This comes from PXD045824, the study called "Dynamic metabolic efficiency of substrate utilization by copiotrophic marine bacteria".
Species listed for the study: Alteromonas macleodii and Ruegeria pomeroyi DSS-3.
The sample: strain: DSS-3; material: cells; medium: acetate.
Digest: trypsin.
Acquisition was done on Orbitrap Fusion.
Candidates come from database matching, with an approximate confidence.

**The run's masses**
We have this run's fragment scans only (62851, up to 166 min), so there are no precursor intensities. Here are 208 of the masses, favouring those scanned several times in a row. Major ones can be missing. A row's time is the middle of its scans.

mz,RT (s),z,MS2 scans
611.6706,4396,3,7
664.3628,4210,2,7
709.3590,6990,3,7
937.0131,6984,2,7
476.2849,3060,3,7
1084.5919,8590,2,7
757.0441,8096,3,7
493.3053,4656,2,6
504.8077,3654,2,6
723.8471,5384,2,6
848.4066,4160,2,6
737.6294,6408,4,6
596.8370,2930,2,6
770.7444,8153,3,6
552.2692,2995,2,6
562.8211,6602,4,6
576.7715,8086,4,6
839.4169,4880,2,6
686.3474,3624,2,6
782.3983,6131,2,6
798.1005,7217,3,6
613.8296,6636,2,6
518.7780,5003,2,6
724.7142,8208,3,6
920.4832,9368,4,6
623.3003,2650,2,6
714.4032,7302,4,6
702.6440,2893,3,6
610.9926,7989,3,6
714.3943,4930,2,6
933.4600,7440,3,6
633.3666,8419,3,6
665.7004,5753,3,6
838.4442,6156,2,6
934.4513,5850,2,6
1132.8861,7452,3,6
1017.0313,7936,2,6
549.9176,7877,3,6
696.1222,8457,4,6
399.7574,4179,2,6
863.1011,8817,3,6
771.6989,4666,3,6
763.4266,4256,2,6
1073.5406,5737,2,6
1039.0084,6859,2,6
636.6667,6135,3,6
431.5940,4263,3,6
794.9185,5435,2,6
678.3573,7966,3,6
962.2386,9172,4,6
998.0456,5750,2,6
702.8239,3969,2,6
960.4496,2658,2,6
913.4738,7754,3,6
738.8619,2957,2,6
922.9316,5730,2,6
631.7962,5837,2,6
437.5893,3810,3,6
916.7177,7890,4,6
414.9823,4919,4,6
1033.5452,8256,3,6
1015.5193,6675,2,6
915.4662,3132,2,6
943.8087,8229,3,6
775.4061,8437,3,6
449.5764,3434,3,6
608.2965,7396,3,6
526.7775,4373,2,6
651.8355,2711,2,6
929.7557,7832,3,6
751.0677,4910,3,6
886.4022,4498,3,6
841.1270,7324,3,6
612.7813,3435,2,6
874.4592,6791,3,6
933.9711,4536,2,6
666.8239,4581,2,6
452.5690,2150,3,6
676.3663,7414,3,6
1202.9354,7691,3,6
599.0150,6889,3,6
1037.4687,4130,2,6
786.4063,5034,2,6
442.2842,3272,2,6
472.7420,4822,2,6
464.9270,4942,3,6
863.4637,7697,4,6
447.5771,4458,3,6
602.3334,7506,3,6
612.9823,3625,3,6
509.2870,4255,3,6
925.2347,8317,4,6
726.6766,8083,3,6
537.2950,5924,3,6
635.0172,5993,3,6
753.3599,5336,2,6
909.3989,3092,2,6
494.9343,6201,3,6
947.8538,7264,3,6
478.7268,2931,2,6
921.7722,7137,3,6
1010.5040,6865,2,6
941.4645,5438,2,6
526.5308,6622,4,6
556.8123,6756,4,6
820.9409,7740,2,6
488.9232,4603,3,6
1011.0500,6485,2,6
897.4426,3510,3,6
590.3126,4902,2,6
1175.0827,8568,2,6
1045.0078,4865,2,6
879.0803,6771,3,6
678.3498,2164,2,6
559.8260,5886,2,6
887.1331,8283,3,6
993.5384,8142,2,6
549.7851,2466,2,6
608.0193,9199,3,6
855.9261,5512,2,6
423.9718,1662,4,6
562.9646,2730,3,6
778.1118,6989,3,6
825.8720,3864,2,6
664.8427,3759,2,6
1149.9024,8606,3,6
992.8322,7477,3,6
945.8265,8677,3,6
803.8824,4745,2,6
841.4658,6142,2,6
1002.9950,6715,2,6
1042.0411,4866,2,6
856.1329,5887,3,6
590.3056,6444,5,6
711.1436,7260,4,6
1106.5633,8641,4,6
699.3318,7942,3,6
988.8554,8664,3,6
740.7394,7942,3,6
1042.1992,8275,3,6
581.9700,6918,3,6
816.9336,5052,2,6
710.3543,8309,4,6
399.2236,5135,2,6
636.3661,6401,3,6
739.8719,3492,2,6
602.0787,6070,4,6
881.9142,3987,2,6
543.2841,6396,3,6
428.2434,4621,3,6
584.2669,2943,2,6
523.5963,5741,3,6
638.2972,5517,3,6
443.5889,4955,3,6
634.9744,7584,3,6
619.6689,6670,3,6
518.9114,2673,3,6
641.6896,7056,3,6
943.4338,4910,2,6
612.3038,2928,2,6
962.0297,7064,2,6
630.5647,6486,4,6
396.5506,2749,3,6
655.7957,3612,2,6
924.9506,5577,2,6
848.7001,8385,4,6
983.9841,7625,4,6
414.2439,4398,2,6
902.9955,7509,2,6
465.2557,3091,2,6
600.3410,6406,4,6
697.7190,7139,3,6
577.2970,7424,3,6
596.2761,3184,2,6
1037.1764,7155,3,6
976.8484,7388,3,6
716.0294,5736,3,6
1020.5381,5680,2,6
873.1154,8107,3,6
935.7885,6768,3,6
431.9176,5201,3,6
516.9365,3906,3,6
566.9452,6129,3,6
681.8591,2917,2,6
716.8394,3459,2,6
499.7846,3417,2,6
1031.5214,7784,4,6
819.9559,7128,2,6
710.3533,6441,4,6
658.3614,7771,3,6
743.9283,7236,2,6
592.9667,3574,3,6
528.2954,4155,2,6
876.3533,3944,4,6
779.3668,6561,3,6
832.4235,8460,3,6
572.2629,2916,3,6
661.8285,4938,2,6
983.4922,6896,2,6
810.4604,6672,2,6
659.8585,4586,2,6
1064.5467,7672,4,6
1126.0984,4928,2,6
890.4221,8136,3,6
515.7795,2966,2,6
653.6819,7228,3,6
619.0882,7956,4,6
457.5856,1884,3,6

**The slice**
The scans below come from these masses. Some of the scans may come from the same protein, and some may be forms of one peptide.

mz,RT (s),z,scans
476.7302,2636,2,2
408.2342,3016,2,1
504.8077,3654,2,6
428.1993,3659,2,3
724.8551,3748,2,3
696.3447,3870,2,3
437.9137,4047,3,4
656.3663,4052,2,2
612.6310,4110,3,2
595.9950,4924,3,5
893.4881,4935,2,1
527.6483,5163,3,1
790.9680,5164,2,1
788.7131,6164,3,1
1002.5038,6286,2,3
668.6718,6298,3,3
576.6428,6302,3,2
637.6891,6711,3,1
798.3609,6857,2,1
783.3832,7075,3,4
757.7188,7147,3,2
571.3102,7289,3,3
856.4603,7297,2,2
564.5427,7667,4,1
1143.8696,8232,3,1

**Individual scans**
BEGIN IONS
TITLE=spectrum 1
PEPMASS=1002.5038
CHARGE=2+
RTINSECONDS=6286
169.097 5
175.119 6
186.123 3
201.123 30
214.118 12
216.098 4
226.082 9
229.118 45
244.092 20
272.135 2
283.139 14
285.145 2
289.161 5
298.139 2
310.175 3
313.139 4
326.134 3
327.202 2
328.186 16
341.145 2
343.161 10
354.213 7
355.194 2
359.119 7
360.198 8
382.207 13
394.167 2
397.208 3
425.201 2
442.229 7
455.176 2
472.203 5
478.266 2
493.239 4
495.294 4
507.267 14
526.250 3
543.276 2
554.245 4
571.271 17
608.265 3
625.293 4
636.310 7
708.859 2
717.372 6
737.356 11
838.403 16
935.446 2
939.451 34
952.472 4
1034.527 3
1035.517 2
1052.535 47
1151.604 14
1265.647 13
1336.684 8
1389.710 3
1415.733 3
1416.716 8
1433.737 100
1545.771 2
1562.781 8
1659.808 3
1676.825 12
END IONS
Annotation:
175.12: y(1)
289.16: y(2)
360.20: y(3)
507.27: y(4)
636.31: y(5)
737.36: y(6)
838.40: y(7)
939.45: y(8)
1052.54: y(9)
1151.60: y(10)
1265.65: y(11)
1336.68: y(12)
1433.74: y(13)
717.37: y(13)^2+
1562.78: y(14)
1676.83: y(15)
229.12: b(2)
328.19: b(3)
442.23: b(4)
571.27: b(5)
952.47: b(9)
272.14: y(2)-NH3
1034.53: y(9)-H2O
1035.52: y(9)-NH3
1415.73: y(13)-H2O
1416.72: y(13)-NH3
708.86: y(13)-NH3^2+
1659.81: y(15)-NH3
310.18: b(3)-H2O
425.20: b(4)-NH3
554.25: b(5)-NH3
935.45: b(9)-NH3
201.12: a(2)
543.28: a(5)
169.10: internal-PA
186.12: internal-VN-CO
214.12: internal-VN
216.10: internal-NE-CO
226.08: internal-NE-H2O
244.09: internal-NE
283.14: internal-PAN
298.14: internal-EPA
327.20: internal-LVN
341.15: internal-NEP
343.16: internal-VNE
382.21: internal-PANV
495.29: internal-PANVL
Assignment: DLVNEPANVLTTTEFANR
P(correct): 99%
Alternatives: none
From: Probable cytosol aminopeptidase (pepA, Q5LQN5)

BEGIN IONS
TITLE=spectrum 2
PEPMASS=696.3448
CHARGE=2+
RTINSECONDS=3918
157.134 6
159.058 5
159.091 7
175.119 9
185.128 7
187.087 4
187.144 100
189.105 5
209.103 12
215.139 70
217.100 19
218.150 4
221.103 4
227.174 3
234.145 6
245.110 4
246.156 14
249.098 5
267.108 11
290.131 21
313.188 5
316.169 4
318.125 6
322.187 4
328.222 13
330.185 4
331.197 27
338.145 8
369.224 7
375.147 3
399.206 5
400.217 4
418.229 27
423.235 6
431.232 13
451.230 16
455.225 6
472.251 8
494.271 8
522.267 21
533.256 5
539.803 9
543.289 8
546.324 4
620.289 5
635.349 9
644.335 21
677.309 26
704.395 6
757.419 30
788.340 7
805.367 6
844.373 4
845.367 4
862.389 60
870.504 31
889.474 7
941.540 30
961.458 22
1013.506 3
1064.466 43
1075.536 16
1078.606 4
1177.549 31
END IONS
Annotation:
234.15: y(2)
331.20: y(3)
418.23: y(4)
533.26: y(5)
620.29: y(6)
677.31: y(7)
805.37: y(8)
862.39: y(9)
961.46: y(10)
1064.47: y(11)
1177.55: y(12)
215.14: b(2)
328.22: b(3)
431.23: b(4)
313.19: y(3)-H2O
400.22: y(4)-H2O
788.34: y(8)-NH3
844.37: y(9)-H2O
845.37: y(9)-NH3
187.14: a(2)
189.11: internal-LC-CO
217.10: internal-LC
227.17: internal-LL
316.17: internal-LCV
330.19: internal-LLC
Assignment: TLLCVGQGSDSPSK
P(correct): 99%
Alternatives: none
From: Probable cytosol aminopeptidase (pepA, Q5LQN5)

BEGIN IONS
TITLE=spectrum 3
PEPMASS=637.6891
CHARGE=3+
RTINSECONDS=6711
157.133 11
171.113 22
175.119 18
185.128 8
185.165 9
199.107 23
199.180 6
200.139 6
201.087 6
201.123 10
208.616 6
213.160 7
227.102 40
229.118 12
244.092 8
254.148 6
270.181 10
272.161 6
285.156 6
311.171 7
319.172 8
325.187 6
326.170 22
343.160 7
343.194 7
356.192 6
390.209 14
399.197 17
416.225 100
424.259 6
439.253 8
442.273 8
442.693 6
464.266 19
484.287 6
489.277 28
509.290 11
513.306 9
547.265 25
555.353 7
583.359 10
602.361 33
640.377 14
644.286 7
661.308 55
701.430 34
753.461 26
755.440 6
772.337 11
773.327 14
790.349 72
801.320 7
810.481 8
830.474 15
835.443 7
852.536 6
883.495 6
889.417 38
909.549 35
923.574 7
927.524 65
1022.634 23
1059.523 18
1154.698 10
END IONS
Annotation:
175.12: y(1)
319.17: y(3)
416.23: y(4)
208.62: y(4)^2+
547.27: y(5)
661.31: y(6)
790.35: y(7)
889.42: y(8)
1059.52: y(10)
200.14: b(2)
484.29: b(5)
583.36: b(6)
640.38: b(7)
753.46: b(8)
852.54: b(9)
909.55: b(10)
1022.63: b(11)
399.20: y(4)-NH3
644.29: y(6)-NH3
772.34: y(7)-H2O
773.33: y(7)-NH3
254.15: b(3)-NH3
185.17: internal-LV-CO
201.12: internal-VE-CO
213.16: internal-LV
229.12: internal-VE
244.09: internal-EN
270.18: internal-VGL
285.16: internal-ANV
343.16: internal-VEN
Assignment: AKANVVGLVGLVENMPSGR
P(correct): 99%
Alternatives: none
From: Probable cytosol aminopeptidase (pepA, Q5LQN5)
Apparently also in the isolation window: AVISALAEAGVPEVIVTNR (3+, m/z 637.03): b(2) 171.11, y(3) 390.21, y(4) 489.28, b(6) 555.35, y(5) 602.36, y(6) 701.43, y(7) 830.47, y(8) 927.52

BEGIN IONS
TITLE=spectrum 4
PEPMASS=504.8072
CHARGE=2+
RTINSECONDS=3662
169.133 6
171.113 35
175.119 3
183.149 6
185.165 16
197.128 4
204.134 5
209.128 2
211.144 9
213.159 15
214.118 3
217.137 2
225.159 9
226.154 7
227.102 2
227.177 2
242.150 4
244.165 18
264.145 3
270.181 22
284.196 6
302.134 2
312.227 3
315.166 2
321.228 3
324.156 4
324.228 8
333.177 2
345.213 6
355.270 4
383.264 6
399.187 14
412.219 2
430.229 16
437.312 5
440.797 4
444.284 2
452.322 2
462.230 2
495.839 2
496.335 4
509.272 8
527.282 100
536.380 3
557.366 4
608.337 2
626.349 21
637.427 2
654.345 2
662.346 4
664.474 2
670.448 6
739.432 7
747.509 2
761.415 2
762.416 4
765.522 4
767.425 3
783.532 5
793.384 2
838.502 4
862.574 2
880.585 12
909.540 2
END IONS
Annotation:
204.13: y(2)
333.18: y(3)
430.23: y(4)
527.28: y(5)
264.15: y(5)^2+
626.35: y(6)
739.43: y(7)
838.50: y(8)
909.54: y(9)
171.11: b(2)
270.18: b(3)
383.26: b(4)
315.17: y(3)-H2O
412.22: y(4)-H2O
509.27: y(5)-H2O
608.34: y(6)-H2O
355.27: a(4)
169.13: internal-VP-CO
185.17: internal-VI-CO
197.13: internal-VP
213.16: internal-VI
227.10: internal-PE
284.20: internal-AVI
312.23: internal-VIV
324.16: internal-PPE
Assignment: VAVIVPPEGK
P(correct): 99%
Alternatives: none
From: Probable cytosol aminopeptidase (pepA, Q5LQN5)
Apparently also in the isolation window: KPLILVTPK (2+, m/z 504.84): b(2) 226.15, y(2) 244.17, y(3) 345.21, y(4) 444.28, b(4) 452.32, y(5) 557.37, b(6) 664.47, y(6) 670.45, b(7) 765.52, y(7) 783.53, b(8) 862.57, y(8) 880.59

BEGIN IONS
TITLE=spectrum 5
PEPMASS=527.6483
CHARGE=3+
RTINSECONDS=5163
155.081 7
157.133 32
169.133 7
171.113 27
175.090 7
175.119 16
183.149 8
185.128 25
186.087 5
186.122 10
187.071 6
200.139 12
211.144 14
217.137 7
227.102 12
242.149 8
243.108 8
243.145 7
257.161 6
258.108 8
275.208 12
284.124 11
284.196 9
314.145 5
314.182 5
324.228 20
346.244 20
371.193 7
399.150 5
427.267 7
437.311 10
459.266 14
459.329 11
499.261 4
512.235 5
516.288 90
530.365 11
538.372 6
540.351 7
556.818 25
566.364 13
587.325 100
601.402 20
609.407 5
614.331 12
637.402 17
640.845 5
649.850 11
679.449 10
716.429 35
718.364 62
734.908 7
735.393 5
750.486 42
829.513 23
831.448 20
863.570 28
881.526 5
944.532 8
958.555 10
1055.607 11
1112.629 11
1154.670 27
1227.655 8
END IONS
Annotation:
175.12: y(1)
459.27: y(4)
516.29: y(5)
587.33: y(6)
718.36: y(7)
831.45: y(8)
944.53: y(9)
1154.67: y(11)
185.13: b(2)
242.15: b(3)
427.27: b(5)
637.40: b(7)
750.49: b(8)
863.57: b(9)
257.16: y(2)-NH3
499.26: y(5)-NH3
157.13: a(2)
609.41: a(7)
183.15: internal-PL-CO
186.09: internal-GQ
186.12: internal-GK
211.14: internal-PL
243.11: internal-GGQ
243.15: internal-GGK
314.15: internal-AGGQ
314.18: internal-AGGK
324.23: internal-PLL
437.31: internal-PLLL
Assignment: LAGGKPLLLMAGGQVR
P(correct): 99%
Alternatives: none
From: Probable cytosol aminopeptidase (pepA, Q5LQN5)

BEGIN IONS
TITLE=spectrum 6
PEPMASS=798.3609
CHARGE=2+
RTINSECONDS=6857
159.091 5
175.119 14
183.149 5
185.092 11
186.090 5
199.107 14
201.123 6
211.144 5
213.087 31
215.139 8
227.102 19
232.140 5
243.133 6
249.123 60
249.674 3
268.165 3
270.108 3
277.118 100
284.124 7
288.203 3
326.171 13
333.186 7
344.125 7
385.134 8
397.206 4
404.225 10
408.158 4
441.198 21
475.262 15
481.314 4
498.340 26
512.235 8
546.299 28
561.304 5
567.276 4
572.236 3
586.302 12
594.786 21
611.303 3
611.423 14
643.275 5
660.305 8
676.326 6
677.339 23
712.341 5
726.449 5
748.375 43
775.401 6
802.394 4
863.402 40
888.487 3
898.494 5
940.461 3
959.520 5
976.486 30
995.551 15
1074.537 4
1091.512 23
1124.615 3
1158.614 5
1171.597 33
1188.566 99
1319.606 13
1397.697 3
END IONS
Annotation:
175.12: y(1)
232.14: y(2)
333.19: y(3)
404.23: y(4)
475.26: y(5)
546.30: y(6)
677.34: y(7)
748.38: y(8)
863.40: y(9)
976.49: y(10)
1091.51: y(11)
1188.57: y(12)
594.79: y(12)^2+
1319.61: y(13)
660.31: y(13)^2+
277.12: b(2)
408.16: b(3)
249.12: a(2)
185.09: internal-PD-CO
213.09: internal-PD
326.17: internal-PDL
344.13: internal-MPD
441.20: internal-PDLD
512.24: internal-PDLDA
643.28: internal-PDLDAM
Assignment: FEMPDLDAMAAATGR
P(correct): 99%
Alternatives: none
From: Probable cytosol aminopeptidase (pepA, Q5LQN5)

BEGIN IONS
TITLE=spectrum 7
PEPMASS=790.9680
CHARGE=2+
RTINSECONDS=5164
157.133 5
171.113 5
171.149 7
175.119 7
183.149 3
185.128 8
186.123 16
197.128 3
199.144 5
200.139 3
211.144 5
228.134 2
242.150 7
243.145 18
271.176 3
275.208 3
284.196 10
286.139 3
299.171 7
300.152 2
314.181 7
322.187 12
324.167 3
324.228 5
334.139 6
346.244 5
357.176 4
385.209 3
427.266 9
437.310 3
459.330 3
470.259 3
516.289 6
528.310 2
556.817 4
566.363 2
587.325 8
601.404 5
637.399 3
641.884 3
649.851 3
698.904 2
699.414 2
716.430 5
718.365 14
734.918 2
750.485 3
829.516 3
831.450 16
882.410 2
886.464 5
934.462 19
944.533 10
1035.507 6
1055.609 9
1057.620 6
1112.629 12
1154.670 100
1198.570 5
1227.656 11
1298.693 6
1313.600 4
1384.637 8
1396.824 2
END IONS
Same neutral mass as scan 5, at another charge and at about the same time. Shared peaks include scan 5's b(8), y(1), y(5), y(6), y(7), y(8), y(9) and y(11).
Annotation:
175.12: y(1)
516.29: y(5)
587.33: y(6)
718.37: y(7)
831.45: y(8)
944.53: y(9)
1057.62: y(10)
1154.67: y(11)
641.88: y(12)^2+
698.90: y(14)^2+
185.13: b(2)
242.15: b(3)
299.17: b(4)
427.27: b(5)
637.40: b(7)
750.49: b(8)
157.13: a(2)
271.18: a(4)
183.15: internal-PL-CO
186.12: internal-GK
200.14: internal-QV-CO
211.14: internal-PL
228.13: internal-QV
243.15: internal-GGK
314.18: internal-AGGK
324.23: internal-PLL
437.31: internal-PLLL
Assignment: LAGGKPLLLMAGGQVR
P(correct): 99%
Alternatives: none
From: Probable cytosol aminopeptidase (pepA, Q5LQN5)
Apparently also in the isolation window: VVADYTPETAVDFR (2+, m/z 791.89): b(2) 199.14, y(2) 322.19, b(4) 385.21, y(8) 934.46, y(9) 1035.51, y(10) 1198.57, y(11) 1313.60, y(12) 1384.64

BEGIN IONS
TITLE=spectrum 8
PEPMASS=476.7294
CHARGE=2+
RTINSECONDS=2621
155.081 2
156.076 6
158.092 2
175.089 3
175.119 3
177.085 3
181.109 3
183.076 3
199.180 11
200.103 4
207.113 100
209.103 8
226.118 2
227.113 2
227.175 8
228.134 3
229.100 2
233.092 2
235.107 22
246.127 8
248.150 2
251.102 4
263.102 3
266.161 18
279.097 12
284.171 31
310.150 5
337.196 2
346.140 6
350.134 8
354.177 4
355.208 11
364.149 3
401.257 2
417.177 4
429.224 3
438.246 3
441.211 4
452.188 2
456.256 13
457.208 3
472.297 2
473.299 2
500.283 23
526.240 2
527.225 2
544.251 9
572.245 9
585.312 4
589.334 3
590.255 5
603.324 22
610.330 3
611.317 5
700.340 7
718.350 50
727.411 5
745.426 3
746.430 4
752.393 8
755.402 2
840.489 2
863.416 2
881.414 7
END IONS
Annotation:
284.17: y(2)
355.21: y(3)
456.26: y(4)
603.32: y(5)
718.35: y(6)
881.41: y(7)
441.21: y(7)^2+
235.11: b(2)
350.13: b(3)
266.16: y(2)-H2O
337.20: y(3)-H2O
438.25: y(4)-H2O
585.31: y(5)-H2O
700.34: y(6)-H2O
207.11: a(2)
181.11: internal-AH-CO
209.10: internal-AH
251.10: internal-YD-CO
263.10: internal-DF
279.10: internal-YD
310.15: internal-TAH
346.14: internal-DFT-H2O
364.15: internal-DFT
Assignment: AYDFTAHK
P(correct): 99%
Alternatives: none
From: Probable cytosol aminopeptidase (pepA, Q5LQN5)

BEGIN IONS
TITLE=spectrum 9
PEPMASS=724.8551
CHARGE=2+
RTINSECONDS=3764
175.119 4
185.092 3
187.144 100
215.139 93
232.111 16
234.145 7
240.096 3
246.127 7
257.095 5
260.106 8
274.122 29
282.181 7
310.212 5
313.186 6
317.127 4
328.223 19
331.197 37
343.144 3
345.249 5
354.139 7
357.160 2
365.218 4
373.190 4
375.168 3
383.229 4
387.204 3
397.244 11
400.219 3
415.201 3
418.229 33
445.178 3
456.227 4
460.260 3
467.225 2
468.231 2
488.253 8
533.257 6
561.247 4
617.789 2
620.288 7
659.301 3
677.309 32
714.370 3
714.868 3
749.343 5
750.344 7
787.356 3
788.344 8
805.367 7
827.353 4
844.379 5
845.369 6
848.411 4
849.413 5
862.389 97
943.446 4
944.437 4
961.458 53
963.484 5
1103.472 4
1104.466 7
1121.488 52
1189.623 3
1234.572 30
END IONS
Compared with scan 2, the neutral mass is about 57.02 Da heavier. Recurring here: scan 2's y(3), y(4), y(5), y(6), y(7), y(8), y(9) and y(10). Moved by the same mass: that scan's b(4) to 488.25, y(11) to 1121.49, y(12) to 1234.57.
Annotation:
234.15: y(2)
331.20: y(3)
418.23: y(4)
533.26: y(5)
620.29: y(6)
677.31: y(7)
805.37: y(8)
862.39: y(9)
961.46: y(10)
1121.49: y(11)
561.25: y(11)^2+
1234.57: y(12)
617.79: y(12)^2+
215.14: b(2)
328.22: b(3)
488.25: b(4)
313.19: y(3)-H2O
400.22: y(4)-H2O
659.30: y(7)-H2O
787.36: y(8)-H2O
788.34: y(8)-NH3
844.38: y(9)-H2O
845.37: y(9)-NH3
943.45: y(10)-H2O
944.44: y(10)-NH3
1103.47: y(11)-H2O
1104.47: y(11)-NH3
310.21: b(3)-H2O
187.14: a(2)
460.26: a(4)
185.09: internal-SP
232.11: internal-C(cam)V-CO
246.13: internal-LC(cam)-CO
260.11: internal-C(cam)V
274.12: internal-LC(cam)
317.13: internal-C(cam)VG
373.19: internal-LC(cam)V
387.20: internal-LLC(cam)
Assignment: TLLC(cam)VGQGSDSPSK
P(correct): 99%
Alternatives: none
From: Probable cytosol aminopeptidase (pepA, Q5LQN5)

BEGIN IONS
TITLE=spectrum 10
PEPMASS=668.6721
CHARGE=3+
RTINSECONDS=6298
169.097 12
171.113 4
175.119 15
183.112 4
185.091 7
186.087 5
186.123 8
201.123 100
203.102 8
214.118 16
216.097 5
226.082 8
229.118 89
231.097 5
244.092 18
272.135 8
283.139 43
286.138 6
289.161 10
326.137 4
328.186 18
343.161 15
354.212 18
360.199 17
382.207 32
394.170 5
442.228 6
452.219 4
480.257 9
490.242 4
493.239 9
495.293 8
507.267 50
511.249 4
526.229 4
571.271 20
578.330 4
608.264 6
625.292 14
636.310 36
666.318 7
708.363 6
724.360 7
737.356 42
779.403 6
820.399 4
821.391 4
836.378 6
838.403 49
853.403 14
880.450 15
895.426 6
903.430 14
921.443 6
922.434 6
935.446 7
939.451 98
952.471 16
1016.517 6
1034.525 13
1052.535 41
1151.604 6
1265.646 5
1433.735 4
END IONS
Same neutral mass as scan 1, at another charge and at about the same time. The peaks in common include that scan's y(5), y(6), y(7), y(8), y(9), y(10), y(11) and y(13).
Annotation:
175.12: y(1)
289.16: y(2)
360.20: y(3)
507.27: y(4)
636.31: y(5)
737.36: y(6)
838.40: y(7)
939.45: y(8)
1052.54: y(9)
1151.60: y(10)
1265.65: y(11)
1433.74: y(13)
229.12: b(2)
328.19: b(3)
442.23: b(4)
571.27: b(5)
853.40: b(8)
952.47: b(9)
272.14: y(2)-NH3
490.24: y(4)-NH3
820.40: y(7)-H2O
921.44: y(8)-H2O
1034.53: y(9)-H2O
708.36: y(13)-H2O^2+
836.38: b(8)-NH3
935.45: b(9)-NH3
201.12: a(2)
169.10: internal-PA
185.09: internal-TT-H2O
186.09: internal-AN
186.12: internal-VN-CO
203.10: internal-TT
214.12: internal-VN
216.10: internal-NE-CO
226.08: internal-NE-H2O
231.10: internal-TE
244.09: internal-NE
283.14: internal-PAN
343.16: internal-VNE
382.21: internal-PANV
495.29: internal-PANVL
Assignment: DLVNEPANVLTTTEFANR
P(correct): 99%
Alternatives: none
From: Probable cytosol aminopeptidase (pepA, Q5LQN5)

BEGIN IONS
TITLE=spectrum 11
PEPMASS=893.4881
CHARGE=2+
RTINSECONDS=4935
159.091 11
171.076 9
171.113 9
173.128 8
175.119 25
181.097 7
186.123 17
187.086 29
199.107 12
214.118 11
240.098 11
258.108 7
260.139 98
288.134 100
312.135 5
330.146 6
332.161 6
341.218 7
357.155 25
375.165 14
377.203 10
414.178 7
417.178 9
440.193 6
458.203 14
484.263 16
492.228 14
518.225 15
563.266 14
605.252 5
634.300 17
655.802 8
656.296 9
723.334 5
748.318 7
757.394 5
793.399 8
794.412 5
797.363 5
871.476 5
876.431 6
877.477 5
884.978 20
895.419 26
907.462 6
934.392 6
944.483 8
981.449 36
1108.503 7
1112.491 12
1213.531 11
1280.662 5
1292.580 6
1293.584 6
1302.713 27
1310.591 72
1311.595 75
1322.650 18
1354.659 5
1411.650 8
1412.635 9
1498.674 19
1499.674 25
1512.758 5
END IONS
Annotation:
175.12: y(1)
877.48: y(8)
1302.71: y(13)
214.12: b(2)
484.26: b(5)
1280.66: b(14)
186.12: a(2)
884.98: precursor-NH3^2+
Assignment: NVGGRPAGSITAAQFLAR
P(correct): 90%
Alternatives: none
From: Probable cytosol aminopeptidase (pepA, Q5LQN5)
Apparently also in the isolation window: TWSTPTMSPYAADTEK (2+, m/z 893.40): b(2) 288.13, b(3) 375.17, y(3) 377.20, y(4) 492.23, y(5) 563.27, y(6) 634.30, y(7) 797.36, y(9) 981.45, y(10) 1112.49, y(11) 1213.53, y(12) 1310.59, y(14) 1498.67

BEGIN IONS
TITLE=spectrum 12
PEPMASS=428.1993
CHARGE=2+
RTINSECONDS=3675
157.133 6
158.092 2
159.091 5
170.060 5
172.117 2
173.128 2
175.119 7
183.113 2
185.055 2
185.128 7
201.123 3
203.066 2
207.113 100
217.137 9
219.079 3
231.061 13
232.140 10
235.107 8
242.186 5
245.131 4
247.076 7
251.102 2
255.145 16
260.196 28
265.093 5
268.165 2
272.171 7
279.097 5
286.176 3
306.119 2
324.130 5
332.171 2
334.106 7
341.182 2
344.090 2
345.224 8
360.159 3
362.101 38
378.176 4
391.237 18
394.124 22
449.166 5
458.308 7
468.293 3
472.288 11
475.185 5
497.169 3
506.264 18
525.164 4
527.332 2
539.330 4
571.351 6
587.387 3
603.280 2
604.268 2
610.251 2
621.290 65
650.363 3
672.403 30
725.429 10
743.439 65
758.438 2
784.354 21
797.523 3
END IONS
Annotation:
260.20: y(2)
391.24: y(3)
506.26: y(4)
621.29: y(5)
784.35: y(6)
235.11: b(2)
242.19: y(2)-H2O
603.28: y(5)-H2O
604.27: y(5)-NH3
207.11: a(2)
360.16: internal-DML
362.10: internal-DDM
394.12: internal-YDD
475.19: internal-DDML
525.16: internal-YDDM
Assignment: AYDDMLK
P(correct): 99%
Alternatives: none
From: Probable cytosol aminopeptidase (pepA, Q5LQN5)

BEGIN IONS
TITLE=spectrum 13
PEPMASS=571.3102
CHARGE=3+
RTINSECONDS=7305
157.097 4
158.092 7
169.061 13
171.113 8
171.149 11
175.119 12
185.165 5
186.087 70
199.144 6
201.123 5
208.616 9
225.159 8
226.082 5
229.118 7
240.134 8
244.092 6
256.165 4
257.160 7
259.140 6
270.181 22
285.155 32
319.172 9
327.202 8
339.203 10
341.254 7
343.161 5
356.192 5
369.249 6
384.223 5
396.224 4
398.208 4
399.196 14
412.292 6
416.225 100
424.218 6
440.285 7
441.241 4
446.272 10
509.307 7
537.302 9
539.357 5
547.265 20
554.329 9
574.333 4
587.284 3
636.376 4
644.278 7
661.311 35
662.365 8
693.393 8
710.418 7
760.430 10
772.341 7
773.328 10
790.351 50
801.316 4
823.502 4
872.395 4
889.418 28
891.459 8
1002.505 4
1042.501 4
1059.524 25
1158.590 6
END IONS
Relative to scan 3, this peptide measures about 199.14 Da lighter. The peaks in common include scan 3's y(3), y(4), y(4)^2+, y(5), y(6), y(7), y(8) and y(10). Moved by the same mass: that scan's b(5) to 285.16 (b(3) here), b(6) to 384.22 (b(4) here), b(7) to 441.24 (b(5) here), b(8) to 554.33 (b(6) here), b(10) to 710.42 (b(8) here).
Annotation:
175.12: y(1)
319.17: y(3)
416.23: y(4)
208.62: y(4)^2+
547.27: y(5)
661.31: y(6)
790.35: y(7)
889.42: y(8)
1002.51: y(9)
1059.52: y(10)
1158.59: y(11)
186.09: b(2)
285.16: b(3)
384.22: b(4)
441.24: b(5)
554.33: b(6)
710.42: b(8)
823.50: b(9)
399.20: y(4)-NH3
644.28: y(6)-NH3
772.34: y(7)-H2O
773.33: y(7)-NH3
872.40: y(8)-NH3
1042.50: y(10)-NH3
169.06: b(2)-NH3
424.22: b(5)-NH3
537.30: b(6)-NH3
636.38: b(7)-NH3
693.39: b(8)-NH3
158.09: a(2)
257.16: a(3)
157.10: internal-VG
171.11: internal-GL
201.12: internal-VE-CO
226.08: internal-EN-H2O
229.12: internal-VE
244.09: internal-EN
270.18: internal-VGL
327.20: internal-GLVG
343.16: internal-VEN
369.25: internal-VVGL
Assignment: ANVVGLVGLVENMPSGR
P(correct): 99%
Alternatives: none
From: Probable cytosol aminopeptidase (pepA, Q5LQN5)
Apparently also in the isolation window: VVGDMALMMVSQGLTR (3+, m/z 569.96): b(2) 199.14, b(3) 256.17, y(4) 446.27, y(5) 574.33, y(7) 760.43

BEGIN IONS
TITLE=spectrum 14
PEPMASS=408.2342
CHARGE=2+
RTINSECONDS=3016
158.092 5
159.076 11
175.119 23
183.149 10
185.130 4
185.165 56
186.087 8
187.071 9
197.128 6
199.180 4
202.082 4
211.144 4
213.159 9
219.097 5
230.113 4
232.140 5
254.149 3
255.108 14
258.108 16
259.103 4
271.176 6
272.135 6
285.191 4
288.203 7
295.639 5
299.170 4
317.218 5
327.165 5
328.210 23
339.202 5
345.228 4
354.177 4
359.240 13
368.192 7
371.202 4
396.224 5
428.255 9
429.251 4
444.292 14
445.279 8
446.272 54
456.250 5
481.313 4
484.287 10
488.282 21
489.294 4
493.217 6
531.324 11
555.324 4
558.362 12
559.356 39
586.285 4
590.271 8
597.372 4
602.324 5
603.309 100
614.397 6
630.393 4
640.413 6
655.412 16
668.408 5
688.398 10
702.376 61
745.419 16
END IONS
Annotation:
219.10: y(2)
488.28: y(4)
603.31: y(5)
702.38: y(6)
213.16: b(2)
484.29: b(4)
597.37: b(5)
668.41: b(6)
586.29: y(5)-NH3
185.17: a(2)
640.41: a(6)
371.20: internal-VDR
Assignment: LVDRLAE
P(correct): 99%
Alternatives: none
From: Probable cytosol aminopeptidase (pepA, Q5LQN5)
Apparently also in the isolation window: AGELSAIR (2+, m/z 408.73): y(1) 175.12, b(3) 258.11, y(2) 288.20, y(3) 359.24, y(4) 446.27, y(5) 559.36, y(6) 688.40, y(7) 745.42

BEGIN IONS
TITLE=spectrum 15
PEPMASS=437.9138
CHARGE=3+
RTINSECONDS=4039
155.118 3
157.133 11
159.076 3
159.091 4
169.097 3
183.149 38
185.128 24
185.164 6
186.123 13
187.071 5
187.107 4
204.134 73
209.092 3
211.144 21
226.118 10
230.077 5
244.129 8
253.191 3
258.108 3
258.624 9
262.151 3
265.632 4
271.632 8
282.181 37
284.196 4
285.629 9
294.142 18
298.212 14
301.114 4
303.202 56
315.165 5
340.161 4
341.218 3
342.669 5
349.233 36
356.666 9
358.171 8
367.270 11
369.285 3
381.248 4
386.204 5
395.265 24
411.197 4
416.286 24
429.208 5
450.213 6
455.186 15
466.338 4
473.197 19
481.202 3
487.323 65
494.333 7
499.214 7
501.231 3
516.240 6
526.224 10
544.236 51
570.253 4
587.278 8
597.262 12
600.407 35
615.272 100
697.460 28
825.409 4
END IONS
Annotation:
204.13: y(2)
303.20: y(3)
416.29: y(4)
487.32: y(5)
600.41: y(6)
697.46: y(7)
349.23: y(7)^2+
230.08: b(3)
358.17: b(4)
473.20: b(5)
544.24: b(6)
615.27: b(7)
356.67: b(8)^2+
825.41: b(9)
186.12: y(2)-H2O
187.11: y(2)-NH3
340.16: b(4)-H2O
455.19: b(5)-H2O
526.22: b(6)-H2O
597.26: b(7)-H2O
516.24: a(6)
587.28: a(7)
157.13: internal-LA-CO
159.08: internal-DA-CO
169.10: internal-AP
183.15: internal-PL-CO
185.13: internal-LA
187.07: internal-DA
211.14: internal-PL
244.13: internal-DK
258.11: internal-DAA
282.18: internal-APL
284.20: internal-ALV
298.21: internal-LAL
315.17: internal-KDA
341.22: internal-ALVG
386.20: internal-KDAA
395.27: internal-PLAL
494.33: internal-PLALV
Assignment: GGDKDAAPLALVGK
P(correct): 99%
Alternatives: none
From: Probable cytosol aminopeptidase (pepA, Q5LQN5)

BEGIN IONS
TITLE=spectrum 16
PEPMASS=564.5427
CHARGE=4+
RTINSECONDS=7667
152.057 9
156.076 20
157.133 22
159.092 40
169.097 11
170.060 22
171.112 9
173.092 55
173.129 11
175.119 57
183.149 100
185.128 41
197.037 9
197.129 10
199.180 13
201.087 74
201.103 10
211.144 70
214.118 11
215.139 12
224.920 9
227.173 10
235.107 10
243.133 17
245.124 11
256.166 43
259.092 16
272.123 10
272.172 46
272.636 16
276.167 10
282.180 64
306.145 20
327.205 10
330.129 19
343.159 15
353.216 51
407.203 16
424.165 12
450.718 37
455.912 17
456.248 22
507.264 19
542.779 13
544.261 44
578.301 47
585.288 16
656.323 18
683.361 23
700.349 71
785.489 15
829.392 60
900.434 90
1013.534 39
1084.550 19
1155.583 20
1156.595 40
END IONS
Annotation:
175.12: y(1)
276.17: y(2)
407.20: y(3)
544.26: y(4)
272.64: y(4)^2+
700.35: y(6)
829.39: y(7)
900.43: y(8)
450.72: y(8)^2+
1013.53: y(9)
507.26: y(9)^2+
1084.55: y(10)
542.78: y(10)^2+
1155.58: y(11)
578.30: y(11)^2+
683.36: y(13)^2+
455.91: y(13)^3+
201.09: b(2)
330.13: b(3)
585.29: b(6)
656.32: b(7)
173.09: a(2)
157.13: internal-IA-CO
169.10: internal-AP
183.15: internal-PL-CO
185.13: internal-IA
211.14: internal-PL
214.12: internal-AAA
215.14: internal-EI-CO
235.11: internal-AY
243.13: internal-EI
256.17: internal-IAA
259.09: internal-EE
282.18: internal-APL
306.15: internal-AAY
327.21: internal-IAAA
353.22: internal-APLA
456.25: y(13)^3+ M+1
Assignment: AEEIAAAYAPLAALAEGVHMTR
P(correct): 99%
Alternatives: none
From: Probable cytosol aminopeptidase (pepA, Q5LQN5)

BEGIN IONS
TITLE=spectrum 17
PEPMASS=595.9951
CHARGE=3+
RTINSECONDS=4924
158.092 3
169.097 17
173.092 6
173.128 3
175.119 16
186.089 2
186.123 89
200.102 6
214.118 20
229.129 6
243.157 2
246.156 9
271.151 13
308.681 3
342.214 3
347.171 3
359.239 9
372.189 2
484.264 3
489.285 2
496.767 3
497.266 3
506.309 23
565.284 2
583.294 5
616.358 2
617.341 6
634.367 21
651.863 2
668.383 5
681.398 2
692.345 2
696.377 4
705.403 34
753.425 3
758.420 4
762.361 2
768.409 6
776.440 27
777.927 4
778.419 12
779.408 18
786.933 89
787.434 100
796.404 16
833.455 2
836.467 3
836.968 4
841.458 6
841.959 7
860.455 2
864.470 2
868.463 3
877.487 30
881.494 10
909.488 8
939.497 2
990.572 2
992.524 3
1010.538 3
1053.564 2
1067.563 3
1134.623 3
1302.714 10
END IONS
Same neutral mass as scan 11, at another charge and at about the same time. Recurring here: scan 11's b(2), b(5), y(1), y(8) and y(13).
Annotation:
175.12: y(1)
246.16: y(2)
359.24: y(3)
506.31: y(4)
634.37: y(5)
705.40: y(6)
776.44: y(7)
877.49: y(8)
990.57: y(9)
1134.62: y(11)
1302.71: y(13)
651.86: y(13)^2+
758.42: y(15)^2+
786.93: y(16)^2+
836.47: y(17)^2+
214.12: b(2)
484.26: b(5)
796.40: b(9)
909.49: b(10)
1010.54: b(11)
158.09: y(1)-NH3
229.13: y(2)-NH3
342.21: y(3)-NH3
489.29: y(4)-NH3
617.34: y(5)-NH3
860.46: y(8)-NH3
777.93: y(16)-H2O^2+
778.42: y(16)-NH3^2+
692.35: b(8)-NH3
992.52: b(11)-H2O
496.77: b(11)-H2O^2+
186.12: a(2)
768.41: a(9)
881.49: a(10)
169.10: internal-PA
173.09: internal-TA
200.10: internal-AQ
271.15: internal-GGR
347.17: internal-AQF
372.19: internal-TAAQ
497.27: b(11)-H2O^2+ M+1
787.43: y(16)^2+ M+1
836.97: y(17)^2+ M+1
Assignment: NVGGRPAGSITAAQFLAR
P(correct): 99%
Alternatives: none
From: Probable cytosol aminopeptidase (pepA, Q5LQN5)

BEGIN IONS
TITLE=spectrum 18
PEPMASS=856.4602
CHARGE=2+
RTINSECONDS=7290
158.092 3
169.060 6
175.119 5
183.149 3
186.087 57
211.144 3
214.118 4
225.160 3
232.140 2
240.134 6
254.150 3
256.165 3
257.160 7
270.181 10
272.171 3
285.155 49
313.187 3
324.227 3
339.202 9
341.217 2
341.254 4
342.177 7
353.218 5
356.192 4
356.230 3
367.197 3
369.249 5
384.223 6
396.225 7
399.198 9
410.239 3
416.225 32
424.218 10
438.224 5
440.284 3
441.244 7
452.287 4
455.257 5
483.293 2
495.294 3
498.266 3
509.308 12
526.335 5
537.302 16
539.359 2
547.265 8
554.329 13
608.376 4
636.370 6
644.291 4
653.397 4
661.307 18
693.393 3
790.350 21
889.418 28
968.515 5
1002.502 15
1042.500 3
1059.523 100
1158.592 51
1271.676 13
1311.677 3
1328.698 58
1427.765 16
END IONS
The same neutral mass as scan 13, in a different charge state and at about the same time. Recurring here: that scan's y(4), y(5), y(6), y(7), y(8), y(9), y(10) and y(11).
Annotation:
175.12: y(1)
232.14: y(2)
416.23: y(4)
547.27: y(5)
661.31: y(6)
790.35: y(7)
889.42: y(8)
1002.50: y(9)
1059.52: y(10)
1158.59: y(11)
1271.68: y(12)
1328.70: y(13)
1427.77: y(14)
186.09: b(2)
285.16: b(3)
384.22: b(4)
441.24: b(5)
554.33: b(6)
653.40: b(7)
399.20: y(4)-NH3
1042.50: y(10)-NH3
1311.68: y(13)-NH3
169.06: b(2)-NH3
367.20: b(4)-NH3
424.22: b(5)-NH3
537.30: b(6)-NH3
636.37: b(7)-NH3
693.39: b(8)-NH3
158.09: a(2)
257.16: a(3)
356.23: a(4)
526.34: a(6)
214.12: internal-NV
256.17: internal-VVG
270.18: internal-VGL
313.19: internal-NVV
369.25: internal-VVGL
Assignment: ANVVGLVGLVENMPSGR
P(correct): 98%
Alternatives: none
From: Probable cytosol aminopeptidase (pepA, Q5LQN5)

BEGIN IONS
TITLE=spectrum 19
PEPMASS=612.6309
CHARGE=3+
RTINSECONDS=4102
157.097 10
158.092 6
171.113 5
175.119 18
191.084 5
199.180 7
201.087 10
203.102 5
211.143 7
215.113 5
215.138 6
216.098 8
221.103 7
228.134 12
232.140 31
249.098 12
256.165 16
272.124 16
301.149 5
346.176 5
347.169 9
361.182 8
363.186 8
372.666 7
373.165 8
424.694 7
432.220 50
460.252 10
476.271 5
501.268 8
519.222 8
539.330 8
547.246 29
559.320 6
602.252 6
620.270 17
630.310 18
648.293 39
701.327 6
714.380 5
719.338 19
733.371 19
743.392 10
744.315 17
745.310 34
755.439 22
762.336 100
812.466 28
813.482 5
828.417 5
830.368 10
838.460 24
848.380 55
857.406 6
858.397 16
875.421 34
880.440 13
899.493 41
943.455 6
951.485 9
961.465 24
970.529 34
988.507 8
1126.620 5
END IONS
Annotation:
175.12: y(1)
232.14: y(2)
361.18: y(3)
432.22: y(4)
547.25: y(5)
648.29: y(6)
762.34: y(7)
875.42: y(8)
988.51: y(9)
519.22: b(5)
620.27: b(6)
719.34: b(7)
848.38: b(8)
424.69: b(8)^2+
961.47: b(9)
158.09: y(1)-NH3
215.11: y(2)-NH3
745.31: y(7)-NH3
372.67: y(7)-H2O^2+
857.41: y(8)-H2O
858.40: y(8)-NH3
701.33: b(7)-H2O
830.37: b(8)-H2O
943.46: b(9)-H2O
191.08: a(2)
201.09: internal-AE
216.10: internal-NT
228.13: internal-IN
301.15: internal-KGD
Assignment: SMKGDTVEIINTDAEGR
P(correct): 99%
Alternatives: none
From: Probable cytosol aminopeptidase (pepA, Q5LQN5)
Apparently also in the isolation window: AAEAFGAELSEK (2+, m/z 611.80): b(3) 272.12, y(3) 363.19, y(4) 476.27, y(7) 733.37, y(8) 880.44

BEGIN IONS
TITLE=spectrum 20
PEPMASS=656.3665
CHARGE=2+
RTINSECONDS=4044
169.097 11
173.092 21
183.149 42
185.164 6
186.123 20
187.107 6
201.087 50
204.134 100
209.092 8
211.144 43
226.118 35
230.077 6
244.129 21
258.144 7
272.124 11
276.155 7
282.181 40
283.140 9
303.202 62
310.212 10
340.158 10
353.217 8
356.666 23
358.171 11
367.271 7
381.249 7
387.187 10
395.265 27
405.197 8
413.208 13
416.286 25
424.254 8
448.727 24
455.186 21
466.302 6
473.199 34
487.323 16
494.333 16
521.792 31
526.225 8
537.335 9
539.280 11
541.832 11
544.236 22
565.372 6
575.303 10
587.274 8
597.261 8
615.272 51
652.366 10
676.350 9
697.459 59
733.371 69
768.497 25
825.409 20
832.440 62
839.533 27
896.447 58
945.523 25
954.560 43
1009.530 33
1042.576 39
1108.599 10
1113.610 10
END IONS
Same neutral mass as scan 15, in a different charge state and at about the same time. The peaks in common include that scan's b(7), b(8)^2+, b(9), y(2), y(3), y(4), y(5) and y(7).
Annotation:
204.13: y(2)
303.20: y(3)
416.29: y(4)
487.32: y(5)
697.46: y(7)
768.50: y(8)
839.53: y(9)
954.56: y(10)
541.83: y(11)^2+
230.08: b(3)
358.17: b(4)
473.20: b(5)
544.24: b(6)
615.27: b(7)
356.67: b(8)^2+
825.41: b(9)
413.21: b(9)^2+
896.45: b(10)
448.73: b(10)^2+
1009.53: b(11)
1108.60: b(12)
186.12: y(2)-H2O
187.11: y(2)-NH3
340.16: b(4)-H2O
455.19: b(5)-H2O
526.23: b(6)-H2O
597.26: b(7)-H2O
587.27: a(7)
169.10: internal-AP
183.15: internal-PL-CO
211.14: internal-PL
244.13: internal-DK
282.18: internal-APL
353.22: internal-AAPL
395.27: internal-PLAL
494.33: internal-PLALV
Assignment: GGDKDAAPLALVGK
P(correct): 99%
Alternatives: none
From: Probable cytosol aminopeptidase (pepA, Q5LQN5)
Apparently also in the isolation window: AEAPLVGTGIEEK (2+, m/z 657.35): b(2) 201.09, b(3) 272.12, y(2) 276.16, y(3) 405.20, y(5) 575.30, y(6) 676.35, y(7) 733.37, y(8) 832.44, y(9) 945.52, y(10) 1042.58, y(11) 1113.61

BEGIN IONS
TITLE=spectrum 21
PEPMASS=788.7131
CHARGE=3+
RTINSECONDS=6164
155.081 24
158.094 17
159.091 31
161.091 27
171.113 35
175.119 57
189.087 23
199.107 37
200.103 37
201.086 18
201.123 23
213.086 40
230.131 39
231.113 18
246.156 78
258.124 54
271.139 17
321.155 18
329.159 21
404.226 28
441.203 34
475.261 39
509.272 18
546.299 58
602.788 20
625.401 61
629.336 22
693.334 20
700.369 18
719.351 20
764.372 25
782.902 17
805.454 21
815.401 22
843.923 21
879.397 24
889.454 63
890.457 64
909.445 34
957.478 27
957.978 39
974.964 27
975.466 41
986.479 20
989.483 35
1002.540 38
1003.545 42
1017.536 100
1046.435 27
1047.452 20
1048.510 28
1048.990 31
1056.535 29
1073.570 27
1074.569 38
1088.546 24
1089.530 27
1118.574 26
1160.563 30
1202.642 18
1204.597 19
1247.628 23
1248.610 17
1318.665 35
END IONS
Against scan 6, the neutral mass is about 768.41 Da heavier. The peaks in common include scan 6's y(1), y(4), y(5) and y(6).
Annotation:
175.12: y(1)
404.23: y(4)
475.26: y(5)
546.30: y(6)
693.33: y(7)
764.37: y(8)
879.40: y(9)
602.79: y(12)^2+
989.48: y(18)^2+
189.09: b(2)
158.09: y(1)-NH3
629.34: y(7)-CH4SO
700.37: y(8)-CH4SO
815.40: y(9)-CH4SO
957.48: y(18)-CH4SO^2+
161.09: a(2)
957.98: y(18)-CH4SO^2+ M+1
Assignment: TSPTPIRFEMPDLDAM(ox)AAATGR
P(correct): 90%
Alternatives: none
From: Probable cytosol aminopeptidase (pepA, Q5LQN5)

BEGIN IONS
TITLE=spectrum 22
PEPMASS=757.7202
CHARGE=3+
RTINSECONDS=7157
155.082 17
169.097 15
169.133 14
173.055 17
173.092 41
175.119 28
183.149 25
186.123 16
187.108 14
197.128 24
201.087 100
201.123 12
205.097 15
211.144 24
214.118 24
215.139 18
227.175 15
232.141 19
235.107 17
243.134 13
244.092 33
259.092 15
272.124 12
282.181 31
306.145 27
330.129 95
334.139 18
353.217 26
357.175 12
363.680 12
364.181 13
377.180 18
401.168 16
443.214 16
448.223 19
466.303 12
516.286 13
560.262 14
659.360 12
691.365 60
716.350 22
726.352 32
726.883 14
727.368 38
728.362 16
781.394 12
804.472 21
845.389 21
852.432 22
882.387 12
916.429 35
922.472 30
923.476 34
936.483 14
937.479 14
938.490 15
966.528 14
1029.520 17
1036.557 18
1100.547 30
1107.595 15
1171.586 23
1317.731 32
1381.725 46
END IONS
Against scan 16, the neutral mass is about 16.00 Da heavier. Recurring here: that scan's b(2), b(3) and y(1). Shifted by that mass: that scan's y(4) to 560.26, y(6) to 716.35, y(7) to 845.39, y(8) to 916.43, y(9) to 1029.52.
Annotation:
175.12: y(1)
560.26: y(4)
716.35: y(6)
845.39: y(7)
916.43: y(8)
1029.52: y(9)
1381.73: y(13)
691.37: y(13)^2+
726.88: y(14)^2+
201.09: b(2)
330.13: b(3)
443.21: b(4)
1100.55: b(11)
1171.59: b(12)
272.12: y(4)-NH3^2+
781.39: y(7)-CH4SO
852.43: y(8)-CH4SO
1036.56: y(10)-CH4SO
1107.60: y(11)-CH4SO
1317.73: y(13)-CH4SO
173.09: a(2)
214.12: internal-AAA
282.18: internal-APL
306.15: internal-AAY
353.22: internal-APLA
357.18: internal-AEGV
377.18: internal-AAAY
466.30: internal-PLAAL
Assignment: AEEIAAAYAPLAALAEGVHM(ox)TR
P(correct): 99%
Alternatives: none
From: Probable cytosol aminopeptidase (pepA, Q5LQN5)

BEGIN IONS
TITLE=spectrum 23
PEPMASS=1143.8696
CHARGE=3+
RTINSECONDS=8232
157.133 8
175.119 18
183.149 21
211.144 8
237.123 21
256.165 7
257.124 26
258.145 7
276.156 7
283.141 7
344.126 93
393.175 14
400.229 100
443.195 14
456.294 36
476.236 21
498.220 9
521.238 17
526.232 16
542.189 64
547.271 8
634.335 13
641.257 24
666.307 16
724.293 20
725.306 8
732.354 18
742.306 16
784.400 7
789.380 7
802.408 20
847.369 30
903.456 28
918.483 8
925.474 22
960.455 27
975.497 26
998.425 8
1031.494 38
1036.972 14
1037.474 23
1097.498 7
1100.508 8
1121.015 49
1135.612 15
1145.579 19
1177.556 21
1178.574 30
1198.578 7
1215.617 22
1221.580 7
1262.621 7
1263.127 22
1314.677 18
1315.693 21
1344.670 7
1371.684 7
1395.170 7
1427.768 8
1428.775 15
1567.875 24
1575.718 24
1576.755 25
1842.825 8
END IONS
Annotation:
175.12: y(1)
634.34: y(6)
918.48: y(10)
975.50: y(11)
1221.58: y(13)
256.17: b(3)
Assignment: GVVFDTGGISLKPAAGMEDMTMDMGGAGVVAGTMR
P(correct): 60%
Alternatives: none
From: Probable cytosol aminopeptidase (pepA, Q5LQN5), if the peptide is right
Apparently also in the isolation window: TYQQPLATPANWQTGQDVIVALALDNAAAEEK (3+, m/z 1142.90): y(2) 276.16, b(3) 393.18, y(4) 476.24, b(4) 521.24, y(5) 547.27, y(7) 732.35, b(7) 802.41, b(8) 903.46, y(10) 1031.49, y(12) 1215.62, y(14) 1427.77

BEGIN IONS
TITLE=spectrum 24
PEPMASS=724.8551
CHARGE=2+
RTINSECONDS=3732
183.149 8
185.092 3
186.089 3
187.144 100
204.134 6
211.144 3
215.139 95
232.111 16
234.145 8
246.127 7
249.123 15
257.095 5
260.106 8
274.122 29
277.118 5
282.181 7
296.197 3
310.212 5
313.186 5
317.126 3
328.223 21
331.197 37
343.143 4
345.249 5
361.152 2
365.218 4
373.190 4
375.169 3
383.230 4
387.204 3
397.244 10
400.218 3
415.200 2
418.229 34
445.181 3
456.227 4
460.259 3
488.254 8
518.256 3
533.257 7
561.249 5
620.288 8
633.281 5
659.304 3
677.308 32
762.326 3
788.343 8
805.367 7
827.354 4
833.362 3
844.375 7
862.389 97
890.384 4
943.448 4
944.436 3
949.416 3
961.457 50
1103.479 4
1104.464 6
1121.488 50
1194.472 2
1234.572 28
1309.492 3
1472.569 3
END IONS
Same precursor as scan 9. Shared peaks include scan 9's y(6), y(7), y(8), y(9), y(10), y(11), y(11)^2+ and y(12).
Annotation:
234.15: y(2)
331.20: y(3)
418.23: y(4)
533.26: y(5)
620.29: y(6)
677.31: y(7)
805.37: y(8)
862.39: y(9)
961.46: y(10)
1121.49: y(11)
561.25: y(11)^2+
1234.57: y(12)
215.14: b(2)
328.22: b(3)
488.25: b(4)
313.19: y(3)-H2O
400.22: y(4)-H2O
659.30: y(7)-H2O
788.34: y(8)-NH3
844.38: y(9)-H2O
943.45: y(10)-H2O
944.44: y(10)-NH3
1103.48: y(11)-H2O
1104.46: y(11)-NH3
310.21: b(3)-H2O
187.14: a(2)
460.26: a(4)
185.09: internal-SP
186.09: internal-GQ
232.11: internal-C(cam)V-CO
246.13: internal-LC(cam)-CO
260.11: internal-C(cam)V
274.12: internal-LC(cam)
317.13: internal-C(cam)VG
373.19: internal-LC(cam)V
387.20: internal-LLC(cam)
Assignment: TLLC(cam)VGQGSDSPSK
P(correct): 99%
Alternatives: none
From: Probable cytosol aminopeptidase (pepA, Q5LQN5)
Apparently also in the isolation window: FEPISKYDSGC(cam)GAEDNAEGK (3+, m/z 725.32): y(2) 204.13, b(2) 277.12, y(5) 518.26, y(6) 633.28, y(7) 762.33, y(8) 833.36, y(9) 890.38, y(12) 1194.47, y(13) 1309.49

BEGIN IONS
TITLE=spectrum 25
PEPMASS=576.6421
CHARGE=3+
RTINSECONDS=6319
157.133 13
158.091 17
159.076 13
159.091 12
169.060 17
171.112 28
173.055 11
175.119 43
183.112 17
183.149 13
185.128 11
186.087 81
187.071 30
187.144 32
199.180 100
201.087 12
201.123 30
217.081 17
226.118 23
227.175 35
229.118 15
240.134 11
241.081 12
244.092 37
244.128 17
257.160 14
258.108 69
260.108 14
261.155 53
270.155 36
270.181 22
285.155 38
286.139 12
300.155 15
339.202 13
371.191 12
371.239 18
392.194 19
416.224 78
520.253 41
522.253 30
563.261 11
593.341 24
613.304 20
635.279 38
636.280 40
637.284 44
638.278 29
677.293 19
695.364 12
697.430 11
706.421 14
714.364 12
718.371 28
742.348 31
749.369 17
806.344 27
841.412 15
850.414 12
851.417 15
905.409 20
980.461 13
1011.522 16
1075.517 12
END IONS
Against scan 13, the neutral mass is about 16.00 Da heavier. The peaks in common include that scan's b(2), b(3), y(1) and y(4). Shifted by that mass: that scan's y(5) to 563.26, y(7) to 806.34, y(8) to 905.41, y(10) to 1075.52.
Annotation:
175.12: y(1)
416.22: y(4)
563.26: y(5)
806.34: y(7)
905.41: y(8)
1075.52: y(10)
186.09: b(2)
285.16: b(3)
613.30: y(6)-CH4SO
742.35: y(7)-CH4SO
841.41: y(8)-CH4SO
1011.52: y(10)-CH4SO
169.06: b(2)-NH3
158.09: a(2)
257.16: a(3)
270.18: internal-VGL
Assignment: ANVVGLVGLVENM(ox)PSGR
P(correct): 99%
Alternatives: none
From: Probable cytosol aminopeptidase (pepA, Q5LQN5)

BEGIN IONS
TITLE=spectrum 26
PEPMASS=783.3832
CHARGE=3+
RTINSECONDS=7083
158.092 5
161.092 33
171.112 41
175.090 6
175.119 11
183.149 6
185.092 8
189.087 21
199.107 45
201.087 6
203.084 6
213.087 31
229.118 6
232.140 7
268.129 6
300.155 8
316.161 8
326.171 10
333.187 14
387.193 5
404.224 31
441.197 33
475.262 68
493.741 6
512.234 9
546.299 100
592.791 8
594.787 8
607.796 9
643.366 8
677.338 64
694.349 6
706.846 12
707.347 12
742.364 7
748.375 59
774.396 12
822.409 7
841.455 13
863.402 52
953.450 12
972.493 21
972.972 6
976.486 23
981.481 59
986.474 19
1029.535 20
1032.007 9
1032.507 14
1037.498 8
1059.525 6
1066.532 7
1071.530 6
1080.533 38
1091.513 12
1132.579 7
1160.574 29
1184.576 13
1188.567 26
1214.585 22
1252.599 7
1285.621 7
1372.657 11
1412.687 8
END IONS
Relative to scan 21, this peptide measures about 15.99 Da lighter. Recurring here: scan 21's b(2), y(1), y(4), y(5) and y(6). Shifted by that mass, divided by the ion's charge: scan 21's y(7) to 677.34, y(8) to 748.38, y(9) to 863.40, y(12)^2+ to 594.79, y(18)^2+ to 981.48.
Annotation:
175.12: y(1)
232.14: y(2)
333.19: y(3)
404.22: y(4)
475.26: y(5)
546.30: y(6)
677.34: y(7)
748.38: y(8)
863.40: y(9)
976.49: y(10)
1091.51: y(11)
1188.57: y(12)
594.79: y(12)^2+
981.48: y(18)^2+
1032.01: y(19)^2+
1080.53: y(20)^2+
189.09: b(2)
1029.54: b(9)
1160.57: b(10)
1372.66: b(12)
158.09: y(1)-NH3
316.16: y(3)-NH3
1071.53: y(20)-H2O^2+
268.13: b(3)-H2O
161.09: a(2)
1132.58: a(10)
171.11: internal-PT-CO
175.09: internal-AM-CO
185.09: internal-SP
199.11: internal-PT
203.08: internal-AM
213.09: internal-PD
229.12: internal-DL
300.16: internal-LDA
326.17: internal-PDL
441.20: internal-PDLD
512.23: internal-PDLDA
774.40: internal-PIRFEM
1032.51: y(19)^2+ M+1
Assignment: TSPTPIRFEMPDLDAMAAATGR
P(correct): 99%
Alternatives: none
From: Probable cytosol aminopeptidase (pepA, Q5LQN5)

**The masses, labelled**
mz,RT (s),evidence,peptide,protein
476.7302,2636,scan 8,AYDFTAHK,pepA
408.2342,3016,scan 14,LVDRLAE,pepA
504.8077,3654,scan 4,VAVIVPPEGK,pepA
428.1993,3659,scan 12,AYDDMLK,pepA
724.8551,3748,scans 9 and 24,TLLC(cam)VGQGSDSPSK,pepA
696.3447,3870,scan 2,TLLCVGQGSDSPSK,pepA
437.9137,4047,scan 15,GGDKDAAPLALVGK,pepA
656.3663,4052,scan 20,GGDKDAAPLALVGK,pepA
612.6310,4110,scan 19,SMKGDTVEIINTDAEGR,pepA
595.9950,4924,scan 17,NVGGRPAGSITAAQFLAR,pepA
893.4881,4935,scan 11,NVGGRPAGSITAAQFLAR,pepA
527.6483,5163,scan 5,LAGGKPLLLMAGGQVR,pepA
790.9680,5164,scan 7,LAGGKPLLLMAGGQVR,pepA
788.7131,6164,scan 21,TSPTPIRFEMPDLDAM(ox)AAATGR,pepA
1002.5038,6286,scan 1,DLVNEPANVLTTTEFANR,pepA
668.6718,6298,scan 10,DLVNEPANVLTTTEFANR,pepA
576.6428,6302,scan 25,ANVVGLVGLVENM(ox)PSGR,pepA
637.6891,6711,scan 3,AKANVVGLVGLVENMPSGR,pepA
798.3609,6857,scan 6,FEMPDLDAMAAATGR,pepA
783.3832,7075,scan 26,TSPTPIRFEMPDLDAMAAATGR,pepA
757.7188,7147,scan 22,AEEIAAAYAPLAALAEGVHM(ox)TR,pepA
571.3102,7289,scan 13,ANVVGLVGLVENMPSGR,pepA
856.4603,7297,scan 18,ANVVGLVGLVENMPSGR,pepA
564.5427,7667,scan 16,AEEIAAAYAPLAALAEGVHMTR,pepA
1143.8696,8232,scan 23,GVVFDTGGISLKPAAGMEDMTMDMGGAGVVAGTMR (uncertain),"pepA, if the peptide is right"

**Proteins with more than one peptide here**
- Scans 1, 2, 3, 4, 5, 6, 7, 8, 9, 10, 11, 12, 13, 14, 15, 16, 17, 18, 19, 20, 21, 22, 24, 25 and 26: 15 peptides of Probable cytosol aminopeptidase (pepA, Q5LQN5). These scans cover residues 2-33, 104-119, 131-138, 160-199, 225-238, 246-259, 301-319, 329-345, 415-421, 429-446 and 487-493 of its 493 residues. Scan 23 may belong here too.